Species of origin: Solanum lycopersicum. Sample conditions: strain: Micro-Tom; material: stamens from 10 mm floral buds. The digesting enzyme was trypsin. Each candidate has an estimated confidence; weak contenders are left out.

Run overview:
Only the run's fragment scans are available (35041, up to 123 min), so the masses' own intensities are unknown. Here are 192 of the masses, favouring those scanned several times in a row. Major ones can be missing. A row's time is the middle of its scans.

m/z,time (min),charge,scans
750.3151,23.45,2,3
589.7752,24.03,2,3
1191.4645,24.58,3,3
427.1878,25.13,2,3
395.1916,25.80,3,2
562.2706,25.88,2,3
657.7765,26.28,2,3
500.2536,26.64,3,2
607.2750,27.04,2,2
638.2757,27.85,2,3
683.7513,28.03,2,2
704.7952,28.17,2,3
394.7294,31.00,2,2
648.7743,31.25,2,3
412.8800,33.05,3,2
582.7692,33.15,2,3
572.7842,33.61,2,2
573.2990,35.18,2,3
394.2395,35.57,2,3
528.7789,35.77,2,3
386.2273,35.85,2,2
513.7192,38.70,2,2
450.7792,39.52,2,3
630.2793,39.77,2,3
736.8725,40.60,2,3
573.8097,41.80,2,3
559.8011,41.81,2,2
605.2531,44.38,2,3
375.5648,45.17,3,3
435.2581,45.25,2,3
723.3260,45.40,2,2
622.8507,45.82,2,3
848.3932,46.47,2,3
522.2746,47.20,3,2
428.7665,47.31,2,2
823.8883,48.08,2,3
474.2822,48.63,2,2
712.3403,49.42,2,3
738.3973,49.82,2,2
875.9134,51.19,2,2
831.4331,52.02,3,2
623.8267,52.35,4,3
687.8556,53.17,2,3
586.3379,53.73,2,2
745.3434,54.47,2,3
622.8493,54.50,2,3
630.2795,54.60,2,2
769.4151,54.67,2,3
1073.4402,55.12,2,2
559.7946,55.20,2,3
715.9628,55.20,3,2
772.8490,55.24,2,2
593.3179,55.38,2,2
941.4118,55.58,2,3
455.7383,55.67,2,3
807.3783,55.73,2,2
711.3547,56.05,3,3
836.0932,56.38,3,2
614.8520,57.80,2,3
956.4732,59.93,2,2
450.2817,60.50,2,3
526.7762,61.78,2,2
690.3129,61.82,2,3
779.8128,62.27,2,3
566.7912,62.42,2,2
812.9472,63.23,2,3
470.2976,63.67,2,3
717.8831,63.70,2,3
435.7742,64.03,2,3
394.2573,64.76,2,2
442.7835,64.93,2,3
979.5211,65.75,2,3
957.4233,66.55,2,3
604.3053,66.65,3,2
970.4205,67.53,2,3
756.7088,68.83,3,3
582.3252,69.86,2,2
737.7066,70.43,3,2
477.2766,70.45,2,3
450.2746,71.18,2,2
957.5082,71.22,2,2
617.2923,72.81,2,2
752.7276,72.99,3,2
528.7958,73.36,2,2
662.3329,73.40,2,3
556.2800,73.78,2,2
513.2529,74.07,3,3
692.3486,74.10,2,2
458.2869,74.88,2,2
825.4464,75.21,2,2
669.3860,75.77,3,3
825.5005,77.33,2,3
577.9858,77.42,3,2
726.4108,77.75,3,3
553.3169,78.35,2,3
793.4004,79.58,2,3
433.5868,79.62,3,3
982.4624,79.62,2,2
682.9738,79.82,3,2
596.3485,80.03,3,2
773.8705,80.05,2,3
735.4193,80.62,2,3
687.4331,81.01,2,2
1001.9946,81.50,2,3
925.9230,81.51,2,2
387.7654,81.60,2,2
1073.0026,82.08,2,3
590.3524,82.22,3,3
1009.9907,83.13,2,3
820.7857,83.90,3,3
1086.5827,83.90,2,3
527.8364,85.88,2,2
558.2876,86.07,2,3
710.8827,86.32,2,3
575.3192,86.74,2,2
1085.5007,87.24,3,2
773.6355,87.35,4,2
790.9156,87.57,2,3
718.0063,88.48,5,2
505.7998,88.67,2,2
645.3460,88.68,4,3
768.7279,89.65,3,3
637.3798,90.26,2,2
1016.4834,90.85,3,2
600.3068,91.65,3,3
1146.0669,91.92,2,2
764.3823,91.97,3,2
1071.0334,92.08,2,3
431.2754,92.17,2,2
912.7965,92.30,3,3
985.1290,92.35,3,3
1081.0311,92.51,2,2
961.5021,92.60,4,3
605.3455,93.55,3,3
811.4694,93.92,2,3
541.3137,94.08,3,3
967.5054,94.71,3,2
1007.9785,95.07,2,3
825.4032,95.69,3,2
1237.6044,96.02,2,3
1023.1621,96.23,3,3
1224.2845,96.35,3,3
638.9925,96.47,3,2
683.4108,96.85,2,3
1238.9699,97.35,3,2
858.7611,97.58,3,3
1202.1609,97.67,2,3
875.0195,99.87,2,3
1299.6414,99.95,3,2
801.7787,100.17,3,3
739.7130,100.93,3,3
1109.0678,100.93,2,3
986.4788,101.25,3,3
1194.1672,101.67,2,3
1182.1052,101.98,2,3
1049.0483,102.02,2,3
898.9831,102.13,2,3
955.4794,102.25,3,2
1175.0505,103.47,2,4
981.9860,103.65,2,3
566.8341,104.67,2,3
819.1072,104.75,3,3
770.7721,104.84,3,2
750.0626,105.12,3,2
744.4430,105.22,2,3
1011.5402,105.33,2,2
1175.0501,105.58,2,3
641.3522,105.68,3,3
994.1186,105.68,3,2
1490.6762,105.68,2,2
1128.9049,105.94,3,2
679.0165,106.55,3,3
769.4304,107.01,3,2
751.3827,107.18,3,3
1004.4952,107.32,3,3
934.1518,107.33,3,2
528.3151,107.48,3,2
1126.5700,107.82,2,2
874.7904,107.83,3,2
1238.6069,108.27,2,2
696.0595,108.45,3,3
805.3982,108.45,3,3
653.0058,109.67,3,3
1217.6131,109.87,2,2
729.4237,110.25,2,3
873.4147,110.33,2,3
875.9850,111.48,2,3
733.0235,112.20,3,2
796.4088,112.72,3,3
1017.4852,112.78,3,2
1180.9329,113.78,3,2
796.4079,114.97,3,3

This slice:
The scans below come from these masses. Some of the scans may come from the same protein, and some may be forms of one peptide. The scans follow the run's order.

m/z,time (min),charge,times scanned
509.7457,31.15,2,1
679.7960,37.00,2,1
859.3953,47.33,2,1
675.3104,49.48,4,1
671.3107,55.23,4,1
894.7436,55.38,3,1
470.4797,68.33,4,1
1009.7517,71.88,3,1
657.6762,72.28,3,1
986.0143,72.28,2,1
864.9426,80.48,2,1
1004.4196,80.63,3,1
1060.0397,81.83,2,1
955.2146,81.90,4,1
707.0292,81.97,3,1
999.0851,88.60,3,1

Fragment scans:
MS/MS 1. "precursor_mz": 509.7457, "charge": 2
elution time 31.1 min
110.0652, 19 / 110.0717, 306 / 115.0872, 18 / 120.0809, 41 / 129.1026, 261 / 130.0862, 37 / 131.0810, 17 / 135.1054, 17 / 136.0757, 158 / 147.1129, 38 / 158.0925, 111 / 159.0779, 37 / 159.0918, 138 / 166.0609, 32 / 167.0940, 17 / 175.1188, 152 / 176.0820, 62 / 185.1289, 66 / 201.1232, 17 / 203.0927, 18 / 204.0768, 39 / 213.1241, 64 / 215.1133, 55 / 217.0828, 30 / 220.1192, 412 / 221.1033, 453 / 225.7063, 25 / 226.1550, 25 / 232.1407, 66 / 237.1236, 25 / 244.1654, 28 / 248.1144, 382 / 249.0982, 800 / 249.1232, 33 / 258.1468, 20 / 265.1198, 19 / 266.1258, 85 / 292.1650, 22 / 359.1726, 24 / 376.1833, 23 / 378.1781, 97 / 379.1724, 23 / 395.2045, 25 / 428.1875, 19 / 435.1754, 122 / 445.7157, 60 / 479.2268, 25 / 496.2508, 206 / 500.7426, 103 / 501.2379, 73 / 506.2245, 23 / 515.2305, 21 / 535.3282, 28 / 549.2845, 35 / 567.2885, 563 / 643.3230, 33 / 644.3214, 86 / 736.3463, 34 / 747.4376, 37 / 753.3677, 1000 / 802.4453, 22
Sequence: QHWATYGR
Assignment confidence: almost certain, 99%
Peak labels: 110.07 -> imm(H), 136.08 -> imm(Y), 158.09 -> y1-17, 159.09 -> imm(W), 175.12 -> y1, 215.11 -> y2-17, 232.14 -> y2, 237.12 -> int(TY-28), 248.11 -> b2-18, 249.10 -> b2-17, 265.12 -> int(TY), 266.13 -> b2, 359.17 -> int(WAT), 378.18 -> y3-17, 395.20 -> y3, 435.18 -> b3-17, 445.72 -> y7^2+, 479.23 -> y4-17, 496.25 -> y4, 500.74 -> parent-18^2+, 501.24 -> parent-17^2+, 567.29 -> y5, 736.35 -> y6-17, 753.37 -> y6

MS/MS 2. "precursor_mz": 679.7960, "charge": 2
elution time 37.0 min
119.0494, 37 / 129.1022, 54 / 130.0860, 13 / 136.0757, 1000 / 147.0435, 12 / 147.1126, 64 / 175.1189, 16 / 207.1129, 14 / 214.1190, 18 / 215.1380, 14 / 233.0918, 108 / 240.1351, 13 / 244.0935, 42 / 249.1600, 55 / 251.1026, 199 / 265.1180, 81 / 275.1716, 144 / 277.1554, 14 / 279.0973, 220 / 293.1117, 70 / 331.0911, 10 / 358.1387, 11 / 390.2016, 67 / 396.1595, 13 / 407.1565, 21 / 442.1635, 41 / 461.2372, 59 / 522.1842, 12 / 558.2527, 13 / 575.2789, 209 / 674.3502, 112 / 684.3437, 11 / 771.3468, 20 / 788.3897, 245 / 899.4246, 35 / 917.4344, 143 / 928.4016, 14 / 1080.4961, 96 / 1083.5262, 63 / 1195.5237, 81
Sequence: YDYENVNADGAK
Assignment confidence: almost certain, 99%
Peak labels: 129.10 -> y1-18, 130.09 -> y1-17, 136.08 -> imm(Y), 147.11 -> y1, 214.12 -> int(NV), 244.09 -> int(EN), 251.10 -> a2, 265.12 -> int(YE-28), 275.17 -> y3, 279.10 -> b2, 293.11 -> int(YE), 358.14 -> int(NADG), 390.20 -> y4, 407.16 -> int(YEN), 442.16 -> b3, 461.24 -> y5, 522.18 -> int(DYEN), 558.25 -> y6-17, 575.28 -> y6, 674.35 -> y7, 788.39 -> y8, 899.42 -> y9-18, 917.43 -> y9, 1080.50 -> y10, 1195.52 -> y11

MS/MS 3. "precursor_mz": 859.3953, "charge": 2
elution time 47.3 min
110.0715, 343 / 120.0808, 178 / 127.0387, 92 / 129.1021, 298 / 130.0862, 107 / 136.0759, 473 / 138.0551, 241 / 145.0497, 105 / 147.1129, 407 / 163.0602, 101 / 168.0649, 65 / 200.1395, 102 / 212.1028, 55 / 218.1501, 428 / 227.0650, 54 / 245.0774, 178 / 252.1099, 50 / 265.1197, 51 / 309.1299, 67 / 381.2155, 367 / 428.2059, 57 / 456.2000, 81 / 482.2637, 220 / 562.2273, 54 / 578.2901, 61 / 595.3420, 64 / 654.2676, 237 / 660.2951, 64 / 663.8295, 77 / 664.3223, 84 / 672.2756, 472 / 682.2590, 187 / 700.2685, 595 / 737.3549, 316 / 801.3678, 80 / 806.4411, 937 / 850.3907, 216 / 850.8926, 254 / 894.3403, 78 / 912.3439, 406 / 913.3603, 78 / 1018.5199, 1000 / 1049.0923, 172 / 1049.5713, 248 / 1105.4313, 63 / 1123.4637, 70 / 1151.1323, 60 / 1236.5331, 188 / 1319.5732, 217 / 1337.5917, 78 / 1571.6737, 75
Sequence: EDFGGGHPDPNLTYAK
Assignment confidence: almost certain, 99%
Peak labels: 110.07 -> imm(H), 120.08 -> imm(F), 129.10 -> y1-18, 130.09 -> y1-17, 136.08 -> imm(Y), 147.11 -> y1, 200.14 -> y2-18, 212.10 -> int(PN), 218.15 -> y2, 227.07 -> b2-18, 245.08 -> b2, 252.11 -> int(GGH), 265.12 -> int(TY), 309.13 -> int(GGGH), 381.22 -> y3, 482.26 -> y4, 562.23 -> b11^2+, 578.29 -> y10^2+, 595.34 -> y5, 660.30 -> b13-18^2+, 663.83 -> y13^2+, 672.28 -> a7, 682.26 -> b7-18, 700.27 -> b7, 737.35 -> y14^2+, 806.44 -> y7, 850.39 -> parent-18^2+, 850.89 -> parent-17^2+, 894.34 -> b9-18, 912.34 -> b9, 1018.52 -> y9, 1105.43 -> b11-18, 1123.46 -> b11, 1236.53 -> b12, 1319.57 -> b13-18, 1337.59 -> b13, 1571.67 -> b15

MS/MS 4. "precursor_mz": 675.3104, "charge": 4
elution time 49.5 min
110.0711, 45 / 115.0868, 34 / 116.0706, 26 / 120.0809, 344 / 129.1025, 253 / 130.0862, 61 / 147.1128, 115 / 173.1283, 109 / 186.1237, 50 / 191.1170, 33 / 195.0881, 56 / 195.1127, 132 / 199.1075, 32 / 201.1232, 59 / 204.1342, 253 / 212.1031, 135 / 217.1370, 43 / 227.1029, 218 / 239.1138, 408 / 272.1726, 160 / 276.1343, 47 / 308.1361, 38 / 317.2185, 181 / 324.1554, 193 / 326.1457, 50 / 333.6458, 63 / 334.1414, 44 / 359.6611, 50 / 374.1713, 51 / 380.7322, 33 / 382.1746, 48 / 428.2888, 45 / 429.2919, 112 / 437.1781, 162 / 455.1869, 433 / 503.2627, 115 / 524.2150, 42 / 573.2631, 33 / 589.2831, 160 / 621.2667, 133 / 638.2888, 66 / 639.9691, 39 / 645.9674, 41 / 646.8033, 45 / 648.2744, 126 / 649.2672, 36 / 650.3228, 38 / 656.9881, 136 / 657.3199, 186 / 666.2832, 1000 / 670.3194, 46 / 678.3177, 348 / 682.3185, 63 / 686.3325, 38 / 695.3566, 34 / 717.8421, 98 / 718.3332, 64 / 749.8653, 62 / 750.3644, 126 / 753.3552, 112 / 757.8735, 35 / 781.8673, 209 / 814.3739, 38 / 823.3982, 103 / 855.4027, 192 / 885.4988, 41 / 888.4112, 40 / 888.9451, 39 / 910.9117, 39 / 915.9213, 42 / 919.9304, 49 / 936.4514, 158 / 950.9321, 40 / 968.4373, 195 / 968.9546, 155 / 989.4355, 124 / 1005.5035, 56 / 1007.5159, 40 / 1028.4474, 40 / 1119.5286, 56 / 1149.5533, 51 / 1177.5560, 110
Sequence: THSEPNPPEFGAAADGDGDRNM(+15.99)VLGK
Assignment confidence: almost certain, 99%
Peak labels: 110.07 -> imm(H), 120.08 -> imm(F), 129.10 -> y1-18, 130.09 -> y1-17, 147.11 -> y1, 186.12 -> y2-18, 195.11 -> int(PP), 199.11 -> int(EP-28), 204.13 -> y2, 212.10 -> int(PN), 227.10 -> int(EP), 239.11 -> b2, 276.13 -> int(FGA), 308.14 -> b3-18, 317.22 -> y3, 324.16 -> int(PPE), 326.15 -> b3, 333.65 -> b6^2+, 334.14 -> int(EFG), 374.17 -> int(PEF), 382.17 -> b7^2+, 437.18 -> b4-18, 455.19 -> b4, 503.26 -> y9^2+, 573.26 -> int(PEFGAA), 589.28 -> y11^2+, 638.29 -> y12-17^2+, 645.97 -> y19^3+, 646.80 -> y12^2+, 648.27 -> b6-18, 649.27 -> b6-17, 650.32 -> y13-64^2+, 666.28 -> b6, 678.32 -> y20^3+, 682.32 -> y13^2+, 717.84 -> y14^2+, 749.87 -> y16-64^2+, 753.36 -> y15^2+, 781.87 -> y16^2+, 823.40 -> y17-64^2+, 855.40 -> y17^2+, 910.91 -> y18-18^2+, 919.93 -> y18^2+, 936.45 -> y19-64^2+, 968.44 -> y19^2+, 989.44 -> b9, 1005.50 -> y9, 1177.56 -> y11

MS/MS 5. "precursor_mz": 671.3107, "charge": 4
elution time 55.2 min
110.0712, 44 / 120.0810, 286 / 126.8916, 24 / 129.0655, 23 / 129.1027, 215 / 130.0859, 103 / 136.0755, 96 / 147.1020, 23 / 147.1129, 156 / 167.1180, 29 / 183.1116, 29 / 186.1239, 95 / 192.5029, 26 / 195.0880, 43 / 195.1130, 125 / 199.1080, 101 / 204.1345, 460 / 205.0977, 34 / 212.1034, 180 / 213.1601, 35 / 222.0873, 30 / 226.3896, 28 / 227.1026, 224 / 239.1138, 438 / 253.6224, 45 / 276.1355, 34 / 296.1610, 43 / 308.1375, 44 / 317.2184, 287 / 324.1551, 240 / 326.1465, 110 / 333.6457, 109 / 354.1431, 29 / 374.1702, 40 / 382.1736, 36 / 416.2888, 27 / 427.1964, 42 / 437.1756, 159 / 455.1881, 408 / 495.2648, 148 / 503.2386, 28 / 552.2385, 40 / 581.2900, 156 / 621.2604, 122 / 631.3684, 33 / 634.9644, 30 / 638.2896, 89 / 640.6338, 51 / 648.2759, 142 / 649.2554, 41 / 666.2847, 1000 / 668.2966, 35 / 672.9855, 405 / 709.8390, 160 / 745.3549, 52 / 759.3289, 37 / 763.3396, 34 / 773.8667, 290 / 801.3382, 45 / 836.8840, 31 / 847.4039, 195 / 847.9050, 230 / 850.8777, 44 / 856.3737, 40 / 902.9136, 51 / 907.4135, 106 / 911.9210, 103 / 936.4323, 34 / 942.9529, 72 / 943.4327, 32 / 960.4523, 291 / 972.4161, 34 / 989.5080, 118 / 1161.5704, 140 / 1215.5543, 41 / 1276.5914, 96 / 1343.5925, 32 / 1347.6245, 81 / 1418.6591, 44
Compared with scan 4, the neutral mass is about 16.00 Da lighter. Recurring here: that scan's b3, b4, b6, b6^2+, b7^2+, y1, y2 and y3. Shifted by that mass, divided by the ion's charge: scan 4's y9 to 989.51, y9^2+ to 495.26, y11 to 1161.57, y11^2+ to 581.29, y14^2+ to 709.84.
Sequence: THSEPNPPEFGAAADGDGDRNMVLGK
Assignment confidence: almost certain, 99%
Peak labels: 110.07 -> imm(H), 120.08 -> imm(F), 129.07 -> int(GA), 129.10 -> y1-18, 130.09 -> y1-17, 147.11 -> y1, 167.12 -> int(PP-28), 186.12 -> y2-18, 195.11 -> int(PP), 199.11 -> int(EP-28), 204.13 -> y2, 205.10 -> int(FG), 212.10 -> int(PN), 213.16 -> int(VL), 227.10 -> int(EP), 239.11 -> b2, 276.14 -> int(FGA), 308.14 -> b3-18, 317.22 -> y3, 324.16 -> int(PPE), 326.15 -> b3, 333.65 -> b6^2+, 354.14 -> int(HSE), 374.17 -> int(PEF), 382.17 -> b7^2+, 416.29 -> y4, 427.20 -> a4, 437.18 -> b4-18, 455.19 -> b4, 495.26 -> y9^2+, 552.24 -> b5, 581.29 -> y11^2+, 638.29 -> a6, 640.63 -> y19^3+, 648.28 -> b6-18, 649.26 -> b6-17, 666.28 -> b6, 668.30 -> b13^2+, 672.99 -> y20^3+, 709.84 -> y14^2+, 745.35 -> y15^2+, 763.34 -> b7, 773.87 -> y16^2+, 847.40 -> y17^2+, 847.91 -> y17^2+ 13C, 902.91 -> y18-18^2+, 911.92 -> y18^2+, 960.45 -> y19^2+, 972.42 -> b9-17, 989.51 -> y9, 1161.57 -> y11, 1276.59 -> y12, 1347.62 -> y13, 1418.66 -> y14

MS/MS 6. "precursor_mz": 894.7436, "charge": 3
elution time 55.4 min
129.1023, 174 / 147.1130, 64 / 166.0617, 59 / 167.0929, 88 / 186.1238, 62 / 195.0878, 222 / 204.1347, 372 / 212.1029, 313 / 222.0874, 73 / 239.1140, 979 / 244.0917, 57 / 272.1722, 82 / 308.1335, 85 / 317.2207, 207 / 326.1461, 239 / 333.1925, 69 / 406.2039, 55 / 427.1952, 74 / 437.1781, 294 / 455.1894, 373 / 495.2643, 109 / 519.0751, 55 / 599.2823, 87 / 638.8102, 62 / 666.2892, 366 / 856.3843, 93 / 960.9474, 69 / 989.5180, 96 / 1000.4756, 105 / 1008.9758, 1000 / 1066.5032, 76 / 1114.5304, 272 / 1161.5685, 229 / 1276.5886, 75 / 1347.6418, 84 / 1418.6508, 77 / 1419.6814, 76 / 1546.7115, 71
The same neutral mass as scan 5, at another charge and at about the same time. Recurring here: that scan's y2, y3, y9, y9^2+, y11, y12, y13 and y14.
Sequence: THSEPNPPEFGAAADGDGDRNMVLGK
Assignment confidence: almost certain, 99%
Peak labels: 129.10 -> y1-18, 147.11 -> y1, 186.12 -> y2-18, 204.13 -> y2, 212.10 -> int(PN), 239.11 -> b2, 244.09 -> int(ADG), 308.13 -> b3-18, 317.22 -> y3, 326.15 -> b3, 427.20 -> a4, 437.18 -> b4-18, 455.19 -> b4, 495.26 -> y9^2+, 599.28 -> int(PPEFGA), 638.81 -> y12^2+, 666.29 -> b6, 989.52 -> y9, 1000.48 -> y20-17^2+, 1008.98 -> y20^2+, 1114.53 -> y22^2+, 1161.57 -> y11, 1276.59 -> y12, 1347.64 -> y13, 1418.65 -> y14, 1546.71 -> y16

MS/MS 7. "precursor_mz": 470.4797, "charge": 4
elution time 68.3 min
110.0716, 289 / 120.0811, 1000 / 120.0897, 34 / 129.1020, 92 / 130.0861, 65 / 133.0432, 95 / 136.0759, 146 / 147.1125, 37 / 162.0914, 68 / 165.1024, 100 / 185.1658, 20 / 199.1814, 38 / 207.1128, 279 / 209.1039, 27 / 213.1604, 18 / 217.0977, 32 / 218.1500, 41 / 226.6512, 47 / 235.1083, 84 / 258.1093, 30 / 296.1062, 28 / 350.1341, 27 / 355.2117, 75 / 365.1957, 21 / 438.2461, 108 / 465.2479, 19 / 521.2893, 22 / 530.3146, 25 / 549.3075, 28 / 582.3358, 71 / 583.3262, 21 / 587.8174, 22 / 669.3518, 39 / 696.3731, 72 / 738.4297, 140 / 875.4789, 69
Sequence: FSFC(+57.02)YDALHGVAGVHAK
Assignment confidence: almost certain, 99%
Peak labels: 110.07 -> imm(H), 120.08 -> imm(F), 129.10 -> y1-18, 130.09 -> y1-17, 133.04 -> imm(C(cam)), 136.08 -> imm(Y), 147.11 -> y1, 207.11 -> a2, 209.10 -> int(HA), 217.10 -> b2-18, 218.15 -> y2, 235.11 -> b2, 350.13 -> int(YDA), 355.21 -> y3, 365.20 -> int(HGVA), 438.25 -> y9^2+, 530.31 -> y11^2+, 582.34 -> y6, 587.82 -> y12^2+, 669.35 -> y13^2+, 738.43 -> y8, 875.48 -> y9

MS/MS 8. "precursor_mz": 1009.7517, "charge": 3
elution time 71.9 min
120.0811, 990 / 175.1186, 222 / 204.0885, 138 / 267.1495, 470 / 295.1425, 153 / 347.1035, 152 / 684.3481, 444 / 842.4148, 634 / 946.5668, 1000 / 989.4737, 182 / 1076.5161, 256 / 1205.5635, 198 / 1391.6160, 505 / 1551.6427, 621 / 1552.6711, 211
Sequence: FFGNLM(+15.99)DAGM(+15.99)C(+57.02)SIC(+57.02)GEESFGTGSDHIR
Assignment confidence: highly likely, 90%
Peak labels: 120.08 -> imm(F), 175.12 -> y1, 267.15 -> a2, 295.14 -> b2, 347.10 -> int(C(+57.02)GE), 684.35 -> y6, 842.41 -> y8, 989.47 -> y9, 1076.52 -> y10, 1205.56 -> y11, 1391.62 -> y13, 1551.64 -> y14

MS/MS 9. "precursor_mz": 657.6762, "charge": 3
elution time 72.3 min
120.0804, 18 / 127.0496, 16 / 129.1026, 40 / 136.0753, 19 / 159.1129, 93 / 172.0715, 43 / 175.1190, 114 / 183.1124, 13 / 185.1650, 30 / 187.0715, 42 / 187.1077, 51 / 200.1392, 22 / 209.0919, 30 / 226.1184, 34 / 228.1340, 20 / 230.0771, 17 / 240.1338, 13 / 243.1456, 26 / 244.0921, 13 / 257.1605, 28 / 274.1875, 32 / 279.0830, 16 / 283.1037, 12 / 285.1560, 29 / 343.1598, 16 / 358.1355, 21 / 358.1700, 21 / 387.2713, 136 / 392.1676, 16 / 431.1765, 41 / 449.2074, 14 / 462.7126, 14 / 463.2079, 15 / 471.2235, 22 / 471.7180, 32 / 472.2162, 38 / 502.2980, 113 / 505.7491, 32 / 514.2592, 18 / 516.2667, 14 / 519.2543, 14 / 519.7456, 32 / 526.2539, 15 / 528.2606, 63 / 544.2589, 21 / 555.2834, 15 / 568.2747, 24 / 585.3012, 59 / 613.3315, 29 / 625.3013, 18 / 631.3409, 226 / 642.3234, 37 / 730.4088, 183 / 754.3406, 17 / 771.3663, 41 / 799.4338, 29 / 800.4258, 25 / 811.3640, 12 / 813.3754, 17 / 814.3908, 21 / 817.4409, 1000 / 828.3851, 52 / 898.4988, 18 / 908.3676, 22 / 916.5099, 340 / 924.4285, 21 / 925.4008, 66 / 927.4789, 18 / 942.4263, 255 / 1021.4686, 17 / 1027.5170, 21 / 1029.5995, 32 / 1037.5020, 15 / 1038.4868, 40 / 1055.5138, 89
Sequence: NKDNLGEGNLVSVEDIVR
Assignment confidence: almost certain, 99%
Peak labels: 159.11 -> int(VS-28), 172.07 -> int(GN), 175.12 -> y1, 187.07 -> int(GE), 187.11 -> int(VS), 200.14 -> int(NL-28), 226.12 -> b2-17, 228.13 -> int(NL), 230.08 -> int(DN), 243.15 -> b2, 244.09 -> int(GEG), 257.16 -> y2-17, 274.19 -> y2, 285.16 -> int(NLG), 343.16 -> int(DNL), 358.14 -> int(GEGN), 358.17 -> b3, 387.27 -> y3, 431.18 -> int(SVED), 462.71 -> b9-18^2+, 463.21 -> b9-17^2+, 471.72 -> b9^2+, 472.22 -> b4, 502.30 -> y4, 519.25 -> b10-18^2+, 519.75 -> b10-17^2+, 528.26 -> b10^2+, 568.27 -> b5-17, 585.30 -> b5, 613.33 -> y5-18, 631.34 -> y5, 642.32 -> b6, 730.41 -> y6, 754.34 -> b7-17, 771.37 -> b7, 799.43 -> y7-18, 811.36 -> b8-17, 817.44 -> y7, 828.39 -> b8, 898.50 -> y8-18, 916.51 -> y8, 925.40 -> b9-17, 942.43 -> b9, 1027.52 -> a10, 1029.60 -> y9, 1037.50 -> b10-18, 1038.49 -> b10-17, 1055.51 -> b10

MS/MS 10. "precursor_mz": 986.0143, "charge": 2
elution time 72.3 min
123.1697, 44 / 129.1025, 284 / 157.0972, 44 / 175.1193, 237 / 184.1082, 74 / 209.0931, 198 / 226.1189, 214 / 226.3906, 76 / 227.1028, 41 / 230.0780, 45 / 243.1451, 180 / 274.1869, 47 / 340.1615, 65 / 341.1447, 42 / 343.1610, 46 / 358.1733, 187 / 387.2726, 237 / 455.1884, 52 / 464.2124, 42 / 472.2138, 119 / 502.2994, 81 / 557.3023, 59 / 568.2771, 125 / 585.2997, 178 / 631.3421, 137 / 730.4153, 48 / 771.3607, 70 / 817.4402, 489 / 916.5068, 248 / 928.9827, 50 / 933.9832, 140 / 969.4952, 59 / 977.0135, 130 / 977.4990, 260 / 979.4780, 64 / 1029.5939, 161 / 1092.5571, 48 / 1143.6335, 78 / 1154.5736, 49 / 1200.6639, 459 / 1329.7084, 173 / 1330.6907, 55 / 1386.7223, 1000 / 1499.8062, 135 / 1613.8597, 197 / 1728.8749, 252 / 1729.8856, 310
Same neutral mass as scan 9, in a different charge state and at about the same time. Recurring here: scan 9's y2, y3, y4, y5, y6, y7, y8 and y9.
Sequence: NKDNLGEGNLVSVEDIVR
Assignment confidence: almost certain, 99%
Peak labels: 175.12 -> y1, 226.12 -> b2-17, 230.08 -> int(DN), 243.15 -> b2, 274.19 -> y2, 340.16 -> b3-18, 341.14 -> b3-17, 343.16 -> int(DNL), 358.17 -> b3, 387.27 -> y3, 455.19 -> b4-17, 472.21 -> b4, 502.30 -> y4, 557.30 -> a5, 568.28 -> b5-17, 585.30 -> b5, 631.34 -> y5, 730.42 -> y6, 771.36 -> b7, 817.44 -> y7, 916.51 -> y8, 928.98 -> y17^2+, 977.01 -> parent-18^2+, 977.50 -> parent-17^2+, 1029.59 -> y9, 1143.63 -> y10, 1154.57 -> b11, 1200.66 -> y11, 1329.71 -> y12, 1386.72 -> y13, 1499.81 -> y14, 1613.86 -> y15, 1728.87 -> y16, 1729.89 -> y16 13C

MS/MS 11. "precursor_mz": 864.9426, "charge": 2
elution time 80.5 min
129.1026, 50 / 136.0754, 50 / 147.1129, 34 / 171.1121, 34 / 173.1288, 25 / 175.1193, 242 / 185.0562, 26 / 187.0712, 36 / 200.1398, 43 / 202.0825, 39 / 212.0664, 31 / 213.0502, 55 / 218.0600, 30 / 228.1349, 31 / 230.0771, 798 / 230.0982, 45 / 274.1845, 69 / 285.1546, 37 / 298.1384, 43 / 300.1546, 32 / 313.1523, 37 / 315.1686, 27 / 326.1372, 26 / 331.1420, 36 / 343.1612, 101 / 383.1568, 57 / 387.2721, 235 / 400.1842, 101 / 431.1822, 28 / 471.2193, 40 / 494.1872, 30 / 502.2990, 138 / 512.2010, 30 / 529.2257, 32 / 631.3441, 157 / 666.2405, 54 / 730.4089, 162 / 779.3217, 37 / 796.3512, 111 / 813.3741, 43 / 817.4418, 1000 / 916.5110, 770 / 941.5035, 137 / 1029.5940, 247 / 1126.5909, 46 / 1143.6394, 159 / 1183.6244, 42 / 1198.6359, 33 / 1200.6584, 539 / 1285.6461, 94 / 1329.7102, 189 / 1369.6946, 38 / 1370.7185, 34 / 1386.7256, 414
Relative to scan 9, the neutral mass is about 242.14 Da lighter. The peaks in common include scan 9's y2, y3, y4, y5, y6, y7, y8 and y9. Shifted by that mass: that scan's b4 to 230.08 (b2 here), b5 to 343.16 (b3 here), b6 to 400.18 (b4 here), b7 to 529.23 (b5 here), b10 to 813.37 (b8 here).
Sequence: DNLGEGNLVSVEDIVR
Assignment confidence: almost certain, 99%
Peak labels: 171.11 -> int(LG), 175.12 -> y1, 187.07 -> int(GE), 200.14 -> int(NL-28), 202.08 -> a2, 212.07 -> b2-18, 213.05 -> b2-17, 228.13 -> int(NL), 230.08 -> b2, 274.18 -> y2, 285.15 -> int(NLG), 300.15 -> int(LGE), 315.17 -> a3, 326.14 -> b3-17, 343.16 -> b3, 383.16 -> b4-17, 387.27 -> y3, 400.18 -> b4, 502.30 -> y4, 512.20 -> b5-17, 529.23 -> b5, 631.34 -> y5, 730.41 -> y6, 796.35 -> b8-17, 813.37 -> b8, 817.44 -> y7, 916.51 -> y8, 1029.59 -> y9, 1143.64 -> y10, 1183.62 -> y11-17, 1200.66 -> y11, 1329.71 -> y12, 1369.69 -> y13-17, 1386.73 -> y13

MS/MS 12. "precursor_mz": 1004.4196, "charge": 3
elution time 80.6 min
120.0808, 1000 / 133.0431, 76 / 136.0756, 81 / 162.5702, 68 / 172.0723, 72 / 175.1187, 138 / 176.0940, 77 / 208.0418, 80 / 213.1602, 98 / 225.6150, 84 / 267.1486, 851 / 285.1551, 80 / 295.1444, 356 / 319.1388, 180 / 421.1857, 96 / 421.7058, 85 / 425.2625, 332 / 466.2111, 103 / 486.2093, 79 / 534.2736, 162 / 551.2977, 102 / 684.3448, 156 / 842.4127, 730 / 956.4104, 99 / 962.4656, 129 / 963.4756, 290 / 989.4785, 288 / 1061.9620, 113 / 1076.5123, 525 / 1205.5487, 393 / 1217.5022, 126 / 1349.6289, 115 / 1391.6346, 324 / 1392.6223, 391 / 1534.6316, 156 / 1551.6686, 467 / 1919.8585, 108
Compared with scan 8, the neutral mass is about 16.00 Da lighter. Shared peaks include scan 8's y1, y6, y8, y9, y10, y11, y13 and y14.
Sequence: FFGNLM(+15.99)DAGMC(+57.02)SIC(+57.02)GEESFGTGSDHIR
Assignment confidence: about even, 60%
Next best: FFGNLMDAGM(+15.99)C(+57.02)SIC(+57.02)GEESFGTGSDHIR (less likely, 30%)
Peak labels for the leading candidate: 120.08 -> imm(F), 133.04 -> imm(C(cam)), 172.07 -> int(GN), 175.12 -> y1, 267.15 -> a2, 285.16 -> int(GNL), 295.14 -> b2, 319.14 -> int(FGN), 421.71 -> y8^2+, 425.26 -> y3, 466.21 -> b4, 684.34 -> y6, 842.41 -> y8, 956.41 -> y17^2+, 989.48 -> y9, 1076.51 -> y10, 1205.55 -> y11, 1391.63 -> y13, 1534.63 -> y14-17, 1551.67 -> y14

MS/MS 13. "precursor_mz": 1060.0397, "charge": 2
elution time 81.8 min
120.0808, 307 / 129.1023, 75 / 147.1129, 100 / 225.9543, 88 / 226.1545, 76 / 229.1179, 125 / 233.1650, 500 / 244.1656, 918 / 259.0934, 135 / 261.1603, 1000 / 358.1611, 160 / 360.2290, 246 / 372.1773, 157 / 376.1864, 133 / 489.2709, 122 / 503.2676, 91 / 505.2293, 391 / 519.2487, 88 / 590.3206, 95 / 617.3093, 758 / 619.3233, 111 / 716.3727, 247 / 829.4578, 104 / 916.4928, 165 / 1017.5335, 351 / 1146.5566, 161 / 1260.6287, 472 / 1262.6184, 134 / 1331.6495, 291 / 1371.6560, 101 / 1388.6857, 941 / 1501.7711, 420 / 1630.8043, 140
Sequence: IFVEELGANETSLVNC(+57.02)VPK
Assignment confidence: almost certain, 99%
Peak labels: 120.08 -> imm(F), 129.10 -> y1-18, 147.11 -> y1, 226.15 -> y2-18, 229.12 -> int(VE), 233.17 -> a2, 244.17 -> y2, 259.09 -> int(EE), 261.16 -> b2, 358.16 -> int(VEE), 360.23 -> b3, 372.18 -> int(EEL), 376.19 -> int(FVE), 489.27 -> b4, 503.27 -> y4, 505.23 -> int(FVEE), 617.31 -> y5, 716.37 -> y6, 829.46 -> y7, 916.49 -> y8, 1017.53 -> y9, 1260.63 -> y11, 1331.65 -> y12, 1371.66 -> y13-17, 1388.69 -> y13, 1501.77 -> y14, 1630.80 -> y15

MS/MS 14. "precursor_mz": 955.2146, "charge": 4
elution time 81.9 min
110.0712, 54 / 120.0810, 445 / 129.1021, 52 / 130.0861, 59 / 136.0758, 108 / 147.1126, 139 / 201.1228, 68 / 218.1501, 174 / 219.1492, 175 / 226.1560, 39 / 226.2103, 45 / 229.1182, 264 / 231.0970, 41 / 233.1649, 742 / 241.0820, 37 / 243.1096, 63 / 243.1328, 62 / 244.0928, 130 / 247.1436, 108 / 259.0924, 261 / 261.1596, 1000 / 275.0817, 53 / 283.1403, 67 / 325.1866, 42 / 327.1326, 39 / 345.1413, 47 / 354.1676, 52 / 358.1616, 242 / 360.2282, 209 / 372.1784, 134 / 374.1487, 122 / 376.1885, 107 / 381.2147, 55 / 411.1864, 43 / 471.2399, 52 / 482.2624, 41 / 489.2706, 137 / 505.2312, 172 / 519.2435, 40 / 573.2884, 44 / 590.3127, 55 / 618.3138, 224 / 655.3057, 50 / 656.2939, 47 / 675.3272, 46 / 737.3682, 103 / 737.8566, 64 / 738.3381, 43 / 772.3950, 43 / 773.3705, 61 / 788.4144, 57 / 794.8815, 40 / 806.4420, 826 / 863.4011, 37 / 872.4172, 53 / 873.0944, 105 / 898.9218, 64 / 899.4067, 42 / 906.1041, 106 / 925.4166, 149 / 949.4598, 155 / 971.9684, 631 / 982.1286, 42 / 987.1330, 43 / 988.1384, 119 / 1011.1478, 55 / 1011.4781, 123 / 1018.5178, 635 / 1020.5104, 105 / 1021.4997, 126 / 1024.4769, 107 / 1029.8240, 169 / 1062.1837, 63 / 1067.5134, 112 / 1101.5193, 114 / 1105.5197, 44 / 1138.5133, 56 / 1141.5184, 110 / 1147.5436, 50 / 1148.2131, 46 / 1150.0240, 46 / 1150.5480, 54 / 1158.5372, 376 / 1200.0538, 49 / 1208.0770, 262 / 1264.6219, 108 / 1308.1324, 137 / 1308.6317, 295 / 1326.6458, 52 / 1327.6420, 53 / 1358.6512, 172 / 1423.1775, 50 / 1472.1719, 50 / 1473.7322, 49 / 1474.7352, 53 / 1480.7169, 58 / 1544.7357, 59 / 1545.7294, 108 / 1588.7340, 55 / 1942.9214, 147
Against scan 13, the neutral mass is about 1698.76 Da heavier. Shared peaks include that scan's b2, b3, b4 and y1. Moved by the same mass: that scan's y2 to 1942.92 (y18 here).
Sequence: IFVEELGANETSLVNC(+57.02)VPKEDFGGGHPDPNLTYAK
Assignment confidence: almost certain, 99%
Peak labels: 110.07 -> imm(H), 120.08 -> imm(F), 129.10 -> y1-18, 130.09 -> y1-17, 136.08 -> imm(Y), 147.11 -> y1, 201.12 -> y2-17, 218.15 -> y2, 219.15 -> int(FV-28), 226.16 -> int(PK), 229.12 -> int(VE), 231.10 -> int(ET), 233.16 -> a2, 241.08 -> int(EE-18), 243.11 -> int(GAN), 243.13 -> int(EL), 244.09 -> int(NE), 247.14 -> int(FV), 259.09 -> int(EE), 261.16 -> b2, 275.08 -> int(NC(+57.02)), 325.19 -> int(PNL), 327.13 -> int(DPN), 345.14 -> int(NET), 354.17 -> int(EEL-18), 358.16 -> int(VEE), 360.23 -> b3, 372.18 -> int(EEL), 374.15 -> int(VNC(+57.02)), 376.19 -> int(FVE), 381.21 -> y3, 482.26 -> y4, 489.27 -> b4, 505.23 -> int(FVEE), 618.31 -> b5, 655.31 -> y13-17^2+, 737.37 -> y14^2+, 788.41 -> b7, 794.88 -> y15^2+, 806.44 -> y7, 872.42 -> y24^3+, 906.10 -> y25^3+, 971.97 -> y18^2+, 987.13 -> y27^3+, 1018.52 -> y9, 1021.50 -> y19^2+, 1029.82 -> y29^3+, 1067.51 -> y30^3+, 1101.52 -> y20^2+, 1150.02 -> y21-17^2+, 1158.54 -> y21^2+, 1208.08 -> y22^2+, 1264.62 -> y23^2+, 1308.13 -> y24^2+, 1308.63 -> y13-18, 1326.65 -> y13, 1327.64 -> y13 13C, 1358.65 -> y25^2+, 1423.18 -> y26^2+, 1473.73 -> y14, 1474.74 -> y14 13C, 1588.73 -> y15, 1942.92 -> y18

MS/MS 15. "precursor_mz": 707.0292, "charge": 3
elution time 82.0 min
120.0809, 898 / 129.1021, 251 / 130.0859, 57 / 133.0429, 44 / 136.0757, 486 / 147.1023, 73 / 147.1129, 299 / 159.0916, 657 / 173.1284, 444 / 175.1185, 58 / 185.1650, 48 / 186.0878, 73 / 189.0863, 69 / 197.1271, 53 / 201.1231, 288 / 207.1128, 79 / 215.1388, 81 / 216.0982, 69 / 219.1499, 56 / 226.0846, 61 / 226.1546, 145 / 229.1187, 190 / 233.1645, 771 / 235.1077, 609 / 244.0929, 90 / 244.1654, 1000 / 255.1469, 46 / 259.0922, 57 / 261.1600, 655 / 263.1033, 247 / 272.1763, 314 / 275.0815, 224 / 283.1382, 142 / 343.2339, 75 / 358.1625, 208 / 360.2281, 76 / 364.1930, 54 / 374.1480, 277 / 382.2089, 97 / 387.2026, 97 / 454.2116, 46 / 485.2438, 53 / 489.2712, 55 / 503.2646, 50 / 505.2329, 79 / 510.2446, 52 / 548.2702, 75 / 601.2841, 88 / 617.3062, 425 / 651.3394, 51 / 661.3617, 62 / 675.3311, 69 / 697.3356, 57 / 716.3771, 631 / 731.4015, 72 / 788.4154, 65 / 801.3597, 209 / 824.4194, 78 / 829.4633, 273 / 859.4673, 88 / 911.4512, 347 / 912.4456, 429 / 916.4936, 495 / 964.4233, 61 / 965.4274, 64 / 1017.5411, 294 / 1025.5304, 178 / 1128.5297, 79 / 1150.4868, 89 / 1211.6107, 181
The same neutral mass as scan 13, in a different charge state and at about the same time. Recurring here: that scan's y1, y2, y4, y5, y6, y7, y8 and y9.
Sequence: IFVEELGANETSLVNC(+57.02)VPK
Assignment confidence: almost certain, 99%
Peak labels: 120.08 -> imm(F), 129.10 -> y1-18, 130.09 -> y1-17, 133.04 -> imm(C(cam)), 147.11 -> y1, 186.09 -> int(AN), 189.09 -> int(TS), 197.13 -> int(VP), 216.10 -> int(NE-28), 226.08 -> int(NE-18), 226.15 -> y2-18, 229.12 -> int(VE), 233.16 -> a2, 244.09 -> int(NE), 244.17 -> y2, 259.09 -> int(EE), 261.16 -> b2, 275.08 -> int(NC(+57.02)), 343.23 -> y3, 358.16 -> int(VEE), 360.23 -> b3, 374.15 -> int(VNC(+57.02)), 489.27 -> b4, 503.26 -> y4, 505.23 -> int(FVEE), 617.31 -> y5, 716.38 -> y6, 731.40 -> b6, 788.42 -> b7, 829.46 -> y7, 916.49 -> y8, 1017.54 -> y9
Likely also present: SIWISYLSQADK (2+, m/z 705.87): 201.12 -> b2, 387.20 -> b3, 548.27 -> y5, 824.42 -> y7, 911.45 -> y8

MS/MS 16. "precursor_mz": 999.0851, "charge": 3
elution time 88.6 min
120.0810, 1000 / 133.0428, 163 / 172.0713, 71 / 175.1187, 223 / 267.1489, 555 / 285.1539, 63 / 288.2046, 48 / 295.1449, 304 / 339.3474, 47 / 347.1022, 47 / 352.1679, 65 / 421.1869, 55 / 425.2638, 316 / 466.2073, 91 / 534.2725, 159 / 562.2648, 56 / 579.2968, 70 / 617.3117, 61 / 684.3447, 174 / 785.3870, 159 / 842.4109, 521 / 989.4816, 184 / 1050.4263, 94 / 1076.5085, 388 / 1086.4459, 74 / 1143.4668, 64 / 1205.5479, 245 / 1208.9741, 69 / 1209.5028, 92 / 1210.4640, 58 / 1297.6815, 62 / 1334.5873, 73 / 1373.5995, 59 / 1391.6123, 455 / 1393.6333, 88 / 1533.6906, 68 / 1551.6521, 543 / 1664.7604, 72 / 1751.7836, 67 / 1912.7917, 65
Against scan 8, the neutral mass is about 32.00 Da lighter. Shared peaks include that scan's y1, y6, y8, y9, y10, y11, y13 and y14.
Sequence: FFGNLMDAGMC(+57.02)SIC(+57.02)GEESFGTGSDHIR
Assignment confidence: almost certain, 99%
Peak labels: 120.08 -> imm(F), 133.04 -> imm(C(cam)), 172.07 -> int(GN), 175.12 -> y1, 267.15 -> a2, 285.15 -> int(GNL), 288.20 -> y2, 295.14 -> b2, 347.10 -> int(C(+57.02)GE), 352.17 -> b3, 425.26 -> y3, 466.21 -> b4, 562.26 -> b5-17, 579.30 -> b5, 684.34 -> y6, 785.39 -> y7, 842.41 -> y8, 989.48 -> y9, 1050.43 -> y19^2+, 1076.51 -> y10, 1143.47 -> y21^2+, 1205.55 -> y11, 1208.97 -> y22^2+, 1334.59 -> y12, 1373.60 -> y13-18, 1391.61 -> y13, 1551.65 -> y14, 1664.76 -> y15, 1751.78 -> y16

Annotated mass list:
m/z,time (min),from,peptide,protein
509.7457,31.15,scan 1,QHWATYGR,"phosphoglucomutase (alpha-D-glucose-1,6-bisphosphate-dependent) (A0A3Q7G087)"
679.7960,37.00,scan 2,YDYENVNADGAK,"phosphoglucomutase (alpha-D-glucose-1,6-bisphosphate-dependent) (A0A3Q7G087)"
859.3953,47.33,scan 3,EDFGGGHPDPNLTYAK,"phosphoglucomutase (alpha-D-glucose-1,6-bisphosphate-dependent) (A0A3Q7G087)"
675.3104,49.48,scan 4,THSEPNPPEFGAAADGDGDRNM(+15.99)VLGK,"phosphoglucomutase (alpha-D-glucose-1,6-bisphosphate-dependent) (A0A3Q7G087)"
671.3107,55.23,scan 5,THSEPNPPEFGAAADGDGDRNMVLGK,"phosphoglucomutase (alpha-D-glucose-1,6-bisphosphate-dependent) (A0A3Q7G087)"
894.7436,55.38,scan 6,THSEPNPPEFGAAADGDGDRNMVLGK,"phosphoglucomutase (alpha-D-glucose-1,6-bisphosphate-dependent) (A0A3Q7G087)"
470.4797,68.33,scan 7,FSFC(+57.02)YDALHGVAGVHAK,"phosphoglucomutase (alpha-D-glucose-1,6-bisphosphate-dependent) (A0A3Q7G087)"
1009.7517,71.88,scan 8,FFGNLM(+15.99)DAGM(+15.99)C(+57.02)SIC(+57.02)GEESFGTGSDHIR,"phosphoglucomutase (alpha-D-glucose-1,6-bisphosphate-dependent) (A0A3Q7G087)"
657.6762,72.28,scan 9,NKDNLGEGNLVSVEDIVR,"phosphoglucomutase (alpha-D-glucose-1,6-bisphosphate-dependent) (A0A3Q7G087)"
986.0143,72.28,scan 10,NKDNLGEGNLVSVEDIVR,"phosphoglucomutase (alpha-D-glucose-1,6-bisphosphate-dependent) (A0A3Q7G087)"
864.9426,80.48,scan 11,DNLGEGNLVSVEDIVR,"phosphoglucomutase (alpha-D-glucose-1,6-bisphosphate-dependent) (A0A3Q7G087)"
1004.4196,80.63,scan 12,FFGNLM(+15.99)DAGMC(+57.02)SIC(+57.02)GEESFGTGSDHIR (site uncertain),"phosphoglucomutase (alpha-D-glucose-1,6-bisphosphate-dependent) (A0A3Q7G087)"
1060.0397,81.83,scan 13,IFVEELGANETSLVNC(+57.02)VPK,"phosphoglucomutase (alpha-D-glucose-1,6-bisphosphate-dependent) (A0A3Q7G087)"
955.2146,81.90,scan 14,IFVEELGANETSLVNC(+57.02)VPKEDFGGGHPDPNLTYAK,"phosphoglucomutase (alpha-D-glucose-1,6-bisphosphate-dependent) (A0A3Q7G087)"
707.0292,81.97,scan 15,IFVEELGANETSLVNC(+57.02)VPK,"phosphoglucomutase (alpha-D-glucose-1,6-bisphosphate-dependent) (A0A3Q7G087)"
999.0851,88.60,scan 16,FFGNLMDAGMC(+57.02)SIC(+57.02)GEESFGTGSDHIR,"phosphoglucomutase (alpha-D-glucose-1,6-bisphosphate-dependent) (A0A3Q7G087)"

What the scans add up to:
- Scans 1, 2, 3, 4, 5, 6, 7, 8, 9, 10, 11, 12, 13, 14, 15 and 16: 10 peptides of phosphoglucomutase (alpha-D-glucose-1,6-bisphosphate-dependent) (LOC101267885, A0A3Q7G087). These scans cover residues 223-239, 241-275, 286-311, 372-398, 417-442 and 448-459 of its 583 residues.